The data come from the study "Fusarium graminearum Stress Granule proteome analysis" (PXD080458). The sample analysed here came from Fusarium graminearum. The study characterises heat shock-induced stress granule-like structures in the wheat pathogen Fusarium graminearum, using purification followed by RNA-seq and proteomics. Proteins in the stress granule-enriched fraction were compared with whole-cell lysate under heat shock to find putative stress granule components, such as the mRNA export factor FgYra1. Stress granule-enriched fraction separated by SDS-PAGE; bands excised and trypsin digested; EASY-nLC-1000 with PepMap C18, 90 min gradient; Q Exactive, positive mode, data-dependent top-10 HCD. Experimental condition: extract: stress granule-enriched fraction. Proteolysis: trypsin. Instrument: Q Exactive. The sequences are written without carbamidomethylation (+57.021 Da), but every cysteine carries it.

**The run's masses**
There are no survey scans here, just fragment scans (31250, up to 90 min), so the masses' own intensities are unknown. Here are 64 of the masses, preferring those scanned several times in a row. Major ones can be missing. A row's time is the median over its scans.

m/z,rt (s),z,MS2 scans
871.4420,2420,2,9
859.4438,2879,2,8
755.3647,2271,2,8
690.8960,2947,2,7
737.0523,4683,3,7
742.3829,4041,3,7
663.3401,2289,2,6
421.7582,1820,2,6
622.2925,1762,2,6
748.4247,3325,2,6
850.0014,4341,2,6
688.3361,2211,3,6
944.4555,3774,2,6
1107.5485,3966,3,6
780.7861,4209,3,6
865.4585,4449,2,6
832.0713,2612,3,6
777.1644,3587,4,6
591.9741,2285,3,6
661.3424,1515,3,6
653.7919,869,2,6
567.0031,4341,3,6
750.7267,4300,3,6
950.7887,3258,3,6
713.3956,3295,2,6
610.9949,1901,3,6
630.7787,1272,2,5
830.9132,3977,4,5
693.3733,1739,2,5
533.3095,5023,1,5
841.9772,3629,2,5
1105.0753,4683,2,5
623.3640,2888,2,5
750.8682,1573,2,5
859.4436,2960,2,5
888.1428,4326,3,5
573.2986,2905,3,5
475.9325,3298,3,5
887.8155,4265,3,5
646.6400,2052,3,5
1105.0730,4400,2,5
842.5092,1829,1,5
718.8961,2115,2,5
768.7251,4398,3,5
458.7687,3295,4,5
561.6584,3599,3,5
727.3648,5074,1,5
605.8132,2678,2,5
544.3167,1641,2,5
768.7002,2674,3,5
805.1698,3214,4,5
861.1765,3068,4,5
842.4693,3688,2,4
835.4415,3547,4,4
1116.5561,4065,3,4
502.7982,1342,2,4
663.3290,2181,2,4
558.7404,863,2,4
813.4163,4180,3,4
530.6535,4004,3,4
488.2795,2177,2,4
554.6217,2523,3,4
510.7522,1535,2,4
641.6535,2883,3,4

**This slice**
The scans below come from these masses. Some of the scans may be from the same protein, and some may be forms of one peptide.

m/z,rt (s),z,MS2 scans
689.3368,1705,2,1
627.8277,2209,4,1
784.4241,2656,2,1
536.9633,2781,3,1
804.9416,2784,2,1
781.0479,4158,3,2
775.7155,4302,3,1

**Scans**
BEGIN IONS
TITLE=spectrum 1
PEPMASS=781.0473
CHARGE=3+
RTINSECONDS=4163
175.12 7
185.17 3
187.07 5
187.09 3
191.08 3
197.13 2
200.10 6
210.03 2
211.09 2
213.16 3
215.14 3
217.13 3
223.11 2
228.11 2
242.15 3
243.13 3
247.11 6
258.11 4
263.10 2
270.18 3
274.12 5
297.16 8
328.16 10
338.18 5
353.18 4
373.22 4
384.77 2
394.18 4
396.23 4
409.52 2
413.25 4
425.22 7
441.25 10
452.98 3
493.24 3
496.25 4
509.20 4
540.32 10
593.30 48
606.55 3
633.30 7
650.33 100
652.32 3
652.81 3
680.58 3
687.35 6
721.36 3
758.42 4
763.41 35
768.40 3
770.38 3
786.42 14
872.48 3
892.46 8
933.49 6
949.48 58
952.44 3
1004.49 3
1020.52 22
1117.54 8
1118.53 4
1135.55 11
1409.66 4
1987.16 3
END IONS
Rank 1: AGAQLVM[Oxidation]VFDSWAGELGPASYR
P(correct): 99%
Other contenders: none
Fragment assignments:
175.12,y1
185.17,internal LV-CO
187.07,internal GE
200.10,b3
213.16,internal LV
215.14,internal EL-CO
242.15,internal QL
243.13,internal EL
247.11,internal VM[Oxidation]
258.11,internal AGE
263.10,internal FD
274.12,internal SW
297.16,y5++
328.16,b4
338.18,y2
394.18,internal M[Oxidation]VF
413.25,a5
425.22,y3
441.25,b5
496.25,y4
540.32,b6
593.30,y5
633.30,y6-NH3
650.33,y6
687.35,b7
758.42,a8
763.41,y7
768.40,b8-H2O
786.42,b8
892.46,y8
933.49,b9
949.48,y9
1020.52,y10
1117.54,b11-H2O
1118.53,b11-NH3
1135.55,b11

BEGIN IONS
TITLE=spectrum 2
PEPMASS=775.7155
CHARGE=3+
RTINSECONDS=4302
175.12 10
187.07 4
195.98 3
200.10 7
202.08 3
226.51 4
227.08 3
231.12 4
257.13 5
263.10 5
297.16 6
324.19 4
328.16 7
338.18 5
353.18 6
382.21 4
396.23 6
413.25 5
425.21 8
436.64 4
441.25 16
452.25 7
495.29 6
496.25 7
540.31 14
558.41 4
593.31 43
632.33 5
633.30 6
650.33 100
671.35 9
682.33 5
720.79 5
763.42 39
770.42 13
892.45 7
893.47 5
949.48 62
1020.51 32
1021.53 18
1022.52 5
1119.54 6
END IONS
Relative to scan 1, this peptide measures about 16.00 Da lighter. The peaks in common include that scan's y4, y5, y5++, y6, y7, y8, y9 and y10. Shifted by that mass: that scan's b7 to 671.35, b8 to 770.42, b11 to 1119.54.
Rank 1: AGAQLVMVFDSWAGELGPASYR
P(correct): 99%
Other contenders: none
Fragment assignments:
175.12,y1
187.07,internal GE
200.10,b3
231.12,internal VM
257.13,internal GAQ
263.10,internal FD
297.16,y5++
328.16,b4
338.18,y2
382.21,y7++
413.25,a5
425.21,y3
441.25,b5
496.25,y4
540.31,b6
593.31,y5
632.33,y6-H2O
633.30,y6-NH3
650.33,y6
671.35,b7
763.42,y7
770.42,b8
892.45,y8
949.48,y9
1020.51,y10
1119.54,b11

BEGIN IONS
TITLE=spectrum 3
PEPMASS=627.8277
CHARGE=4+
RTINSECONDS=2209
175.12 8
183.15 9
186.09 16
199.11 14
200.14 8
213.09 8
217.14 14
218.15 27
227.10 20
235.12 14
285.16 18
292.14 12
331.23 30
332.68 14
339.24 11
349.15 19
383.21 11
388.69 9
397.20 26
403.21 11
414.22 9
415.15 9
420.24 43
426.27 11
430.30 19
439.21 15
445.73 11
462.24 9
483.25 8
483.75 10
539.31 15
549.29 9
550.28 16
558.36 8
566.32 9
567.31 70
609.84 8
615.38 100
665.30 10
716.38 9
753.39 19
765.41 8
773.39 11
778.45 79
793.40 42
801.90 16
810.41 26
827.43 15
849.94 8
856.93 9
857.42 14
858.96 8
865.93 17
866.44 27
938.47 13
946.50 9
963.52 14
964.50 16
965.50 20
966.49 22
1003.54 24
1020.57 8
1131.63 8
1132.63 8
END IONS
Rank 1: KGPHFPEPLKSPDDGQYGQVLAK
P(correct): 99%
Other contenders: none
Fragment assignments:
186.09,internal GQ
199.11,internal PE-CO
200.14,y2-H2O
213.09,internal PD
218.15,y2
227.10,internal PE
235.12,internal PH
292.14,internal GPH
331.23,y3
332.68,b6++
339.24,internal PLK
349.15,internal GQY
388.69,b7-NH3++
397.20,b7++
403.21,b4-NH3
415.15,internal SPDD
420.24,b4
426.27,internal PLKS
430.30,y4
439.21,internal GPHF
445.73,b8++
539.31,a5
549.29,b5-H2O
550.28,b5-NH3
558.36,y5
566.32,b10++
567.31,b5
609.84,b11++
615.38,y6
753.39,y14++
765.41,a7
773.39,b14++
778.45,y7
793.40,b7
801.90,b15++
849.94,y16-NH3++
856.93,b16-H2O++
857.42,b16-NH3++
865.93,b16++
866.44,b16++ 13C
938.47,b17-H2O++
946.50,y9-NH3
963.52,y9
1003.54,b9
1131.63,b10
1132.63,b10 13C

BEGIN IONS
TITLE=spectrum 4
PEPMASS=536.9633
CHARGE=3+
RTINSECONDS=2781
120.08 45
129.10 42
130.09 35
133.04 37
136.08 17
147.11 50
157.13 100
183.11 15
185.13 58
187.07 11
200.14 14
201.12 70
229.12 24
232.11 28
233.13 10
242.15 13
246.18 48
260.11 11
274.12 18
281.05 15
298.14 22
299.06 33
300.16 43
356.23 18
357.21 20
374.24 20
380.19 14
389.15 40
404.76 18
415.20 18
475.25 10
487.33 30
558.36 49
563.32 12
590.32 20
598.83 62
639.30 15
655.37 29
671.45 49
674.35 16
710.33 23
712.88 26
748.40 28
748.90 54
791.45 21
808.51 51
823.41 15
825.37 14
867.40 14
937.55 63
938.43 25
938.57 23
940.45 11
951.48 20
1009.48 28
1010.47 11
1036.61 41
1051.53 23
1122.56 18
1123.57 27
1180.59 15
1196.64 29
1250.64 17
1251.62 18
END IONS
Rank 1: IADICVEHLALQVK
P(correct): 99%
Other contenders: none
Fragment assignments:
129.10,y1-H2O
130.09,y1-NH3
133.04,immonium C(cam)
147.11,y1
157.13,a2
185.13,b2
187.07,internal AD
201.12,internal DI-CO
229.12,internal DI
232.11,internal CV-CO
242.15,internal LQ
246.18,y2
260.11,internal CV
274.12,internal IC
300.16,b3
356.23,y3-H2O
357.21,y3-NH3
374.24,y3
380.19,internal EHL
389.15,internal DIC
404.76,y7++
487.33,y4
558.36,y5
590.32,y10-NH3++
598.83,y10++
655.37,y11++
671.45,y6
712.88,y12++
748.40,y13++
808.51,y7
937.55,y8
938.43,b8
1036.61,y9
1051.53,b9
1122.56,b10
1196.64,y10

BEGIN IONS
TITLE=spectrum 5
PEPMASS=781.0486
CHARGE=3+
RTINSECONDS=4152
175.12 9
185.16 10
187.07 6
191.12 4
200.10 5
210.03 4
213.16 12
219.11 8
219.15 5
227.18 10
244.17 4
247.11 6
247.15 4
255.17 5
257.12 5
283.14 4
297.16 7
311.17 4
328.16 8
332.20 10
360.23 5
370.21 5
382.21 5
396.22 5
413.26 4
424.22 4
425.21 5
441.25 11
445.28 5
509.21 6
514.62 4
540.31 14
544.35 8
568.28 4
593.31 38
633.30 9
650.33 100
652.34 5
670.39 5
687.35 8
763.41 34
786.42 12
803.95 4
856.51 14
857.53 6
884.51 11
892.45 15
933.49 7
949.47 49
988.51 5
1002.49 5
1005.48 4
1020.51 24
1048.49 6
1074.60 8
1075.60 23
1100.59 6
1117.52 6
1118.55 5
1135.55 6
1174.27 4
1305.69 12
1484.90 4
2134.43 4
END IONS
Same precursor as scan 1 and at about the same time. Recurring here: scan 1's y3, y5, y5++, y6, y7, y8, y9 and y10.
Rank 1: AGAQLVM[Oxidation]VFDSWAGELGPASYR
P(correct): 99%
Other contenders: none
Fragment assignments:
175.12,y1
185.16,internal LV-CO
187.07,internal GE
200.10,b3
213.16,internal LV
219.15,internal VF-CO
247.11,internal VM[Oxidation]
247.15,internal VF
257.12,internal GAQ
297.16,y5++
328.16,b4
370.21,internal GAQL
382.21,y7++
424.22,b5-NH3
425.21,y3
441.25,b5
509.21,internal M[Oxidation]VFD
540.31,b6
593.31,y5
633.30,y6-NH3
650.33,y6
687.35,b7
763.41,y7
786.42,b8
892.45,y8
933.49,b9
949.47,y9
1020.51,y10
1135.55,b11

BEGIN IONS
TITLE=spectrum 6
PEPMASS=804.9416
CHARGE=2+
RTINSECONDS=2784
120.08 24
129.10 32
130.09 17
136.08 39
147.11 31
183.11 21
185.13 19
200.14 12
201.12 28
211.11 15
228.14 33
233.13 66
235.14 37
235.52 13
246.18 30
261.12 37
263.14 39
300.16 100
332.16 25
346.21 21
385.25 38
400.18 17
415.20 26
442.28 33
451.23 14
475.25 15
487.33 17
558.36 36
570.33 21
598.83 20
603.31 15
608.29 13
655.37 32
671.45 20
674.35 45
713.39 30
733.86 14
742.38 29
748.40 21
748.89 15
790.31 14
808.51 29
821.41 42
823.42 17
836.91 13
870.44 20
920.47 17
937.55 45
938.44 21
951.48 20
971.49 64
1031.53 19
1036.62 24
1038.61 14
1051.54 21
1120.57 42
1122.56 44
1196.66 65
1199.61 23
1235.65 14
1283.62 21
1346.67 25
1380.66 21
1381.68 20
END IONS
The same neutral mass as scan 4, in a different charge state and at about the same time. The peaks in common include that scan's y6, y7, y8, y9, y10, y10++, y11++ and y13++.
Rank 1: IADICVEHLALQVK
P(correct): 99%
Other contenders: none
Fragment assignments:
129.10,y1-H2O
130.09,y1-NH3
147.11,y1
185.13,b2
246.18,y2
300.16,b3
451.23,internal EHLA
487.33,y4
558.36,y5
598.83,y10++
655.37,y11++
671.45,y6
748.40,y13++
808.51,y7
937.55,y8
938.44,b8
1036.62,y9
1051.54,b9
1122.56,b10
1196.66,y10
1235.65,b11

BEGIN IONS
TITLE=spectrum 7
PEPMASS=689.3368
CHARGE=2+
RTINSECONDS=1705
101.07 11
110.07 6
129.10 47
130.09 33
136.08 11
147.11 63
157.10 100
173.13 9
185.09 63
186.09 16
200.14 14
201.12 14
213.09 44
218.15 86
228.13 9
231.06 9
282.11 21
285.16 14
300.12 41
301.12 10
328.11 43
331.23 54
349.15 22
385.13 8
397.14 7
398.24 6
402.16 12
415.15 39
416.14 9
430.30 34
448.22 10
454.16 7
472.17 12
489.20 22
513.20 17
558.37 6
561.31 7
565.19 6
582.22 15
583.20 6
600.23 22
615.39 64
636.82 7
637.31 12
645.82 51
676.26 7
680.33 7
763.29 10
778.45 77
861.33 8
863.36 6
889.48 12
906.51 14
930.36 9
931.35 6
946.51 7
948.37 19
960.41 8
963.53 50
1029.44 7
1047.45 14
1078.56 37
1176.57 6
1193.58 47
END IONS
Relative to scan 3, the neutral mass is about 1130.62 Da lighter. Shared peaks include that scan's y2, y3, y4, y5, y6, y7 and y9.
Rank 1: SPDDGQYGQVLAK
P(correct): 99%
Other contenders: none
Fragment assignments:
101.07,immonium Q
129.10,y1-H2O
130.09,y1-NH3
136.08,immonium Y
147.11,y1
157.10,a2
185.09,b2
186.09,internal GQ
200.14,y2-H2O
201.12,y2-NH3
213.09,internal PD
218.15,y2
228.13,internal QV
231.06,internal DD
282.11,b3-H2O
285.16,internal GQV
300.12,b3
301.12,internal DGQ
328.11,internal PDD
331.23,y3
349.15,internal GQY
385.13,internal PDDG
397.14,b4-H2O
398.24,internal GQVL
415.15,b4
416.14,internal DDGQ
430.30,y4
448.22,internal YGQV
454.16,b5-H2O
472.17,b5
513.20,internal PDDGQ
558.37,y5
582.22,b6-H2O
583.20,b6-NH3
600.23,b6
615.39,y6
636.82,y12-H2O++
637.31,y12-NH3++
645.82,y12++
676.26,internal PDDGQY
680.33,prec-H2O++
763.29,b7
778.45,y7
889.48,y8-NH3
906.51,y8
930.36,b9-H2O
931.35,b9-NH3
946.51,y9-NH3
948.37,b9
963.53,y9
1029.44,b10-H2O
1047.45,b10
1078.56,y10
1193.58,y11

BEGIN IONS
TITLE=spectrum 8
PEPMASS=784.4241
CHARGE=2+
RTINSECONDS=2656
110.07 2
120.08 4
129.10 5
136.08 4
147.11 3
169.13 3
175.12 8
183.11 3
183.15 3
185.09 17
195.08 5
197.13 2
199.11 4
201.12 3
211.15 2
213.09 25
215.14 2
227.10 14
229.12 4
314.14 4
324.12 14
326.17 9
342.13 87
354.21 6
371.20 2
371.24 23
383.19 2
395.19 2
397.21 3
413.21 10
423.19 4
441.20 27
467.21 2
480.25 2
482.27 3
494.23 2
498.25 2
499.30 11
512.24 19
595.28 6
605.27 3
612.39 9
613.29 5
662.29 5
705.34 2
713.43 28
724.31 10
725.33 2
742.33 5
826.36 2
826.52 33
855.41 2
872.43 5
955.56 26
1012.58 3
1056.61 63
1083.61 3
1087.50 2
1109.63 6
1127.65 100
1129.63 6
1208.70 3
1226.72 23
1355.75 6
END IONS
Rank 1: DPEVATEITLQPVR
P(correct): 90%
Other contenders: none
Fragment assignments:
169.13,internal PV-CO
175.12,y1
185.09,a2
195.08,b2-H2O
197.13,internal PV
199.11,internal PE-CO
201.12,internal EV-CO
213.09,b2
215.14,internal IT
227.10,internal PE
229.12,internal EV
314.14,a3
324.12,b3-H2O
326.17,internal PEV
342.13,b3
354.21,y3-NH3
371.24,y3
397.21,internal PEVA
413.21,a4
423.19,b4-H2O
441.20,b4
482.27,y4-NH3
494.23,b5-H2O
498.25,internal PEVAT
499.30,y4
512.24,b5
595.28,b6-H2O
612.39,y5
613.29,b6
713.43,y6
724.31,b7-H2O
742.33,b7
826.52,y7
855.41,b8
955.56,y8
1056.61,y9
1109.63,y10-H2O
1127.65,y10
1208.70,y11-H2O
1226.72,y11
1355.75,y12

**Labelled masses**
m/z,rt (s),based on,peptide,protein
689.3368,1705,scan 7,SPDDGQYGQVLAK,Uroporphyrinogen decarboxylase (A0A2H3FUA0)
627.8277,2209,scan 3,KGPHFPEPLKSPDDGQYGQVLAK,Uroporphyrinogen decarboxylase (A0A2H3FUA0)
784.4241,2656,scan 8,DPEVATEITLQPVR,Uroporphyrinogen decarboxylase (A0A2H3FUA0)
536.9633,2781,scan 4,IADICVEHLALQVK,Uroporphyrinogen decarboxylase (A0A2H3FUA0)
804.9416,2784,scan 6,IADICVEHLALQVK,Uroporphyrinogen decarboxylase (A0A2H3FUA0)
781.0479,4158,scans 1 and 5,AGAQLVM[Oxidation]VFDSWAGELGPASYR,Uroporphyrinogen decarboxylase (A0A2H3FUA0)
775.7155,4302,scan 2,AGAQLVMVFDSWAGELGPASYR,Uroporphyrinogen decarboxylase (A0A2H3FUA0)

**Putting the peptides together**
- Scans 1, 2, 3, 4, 5, 6, 7 and 8: 5 peptides of Uroporphyrinogen decarboxylase (FUG_LOCUS580641, A0A2H3FUA0, Gibberella zeae). These scans cover residues 55-68, 100-122 and 194-229 of its 366 residues.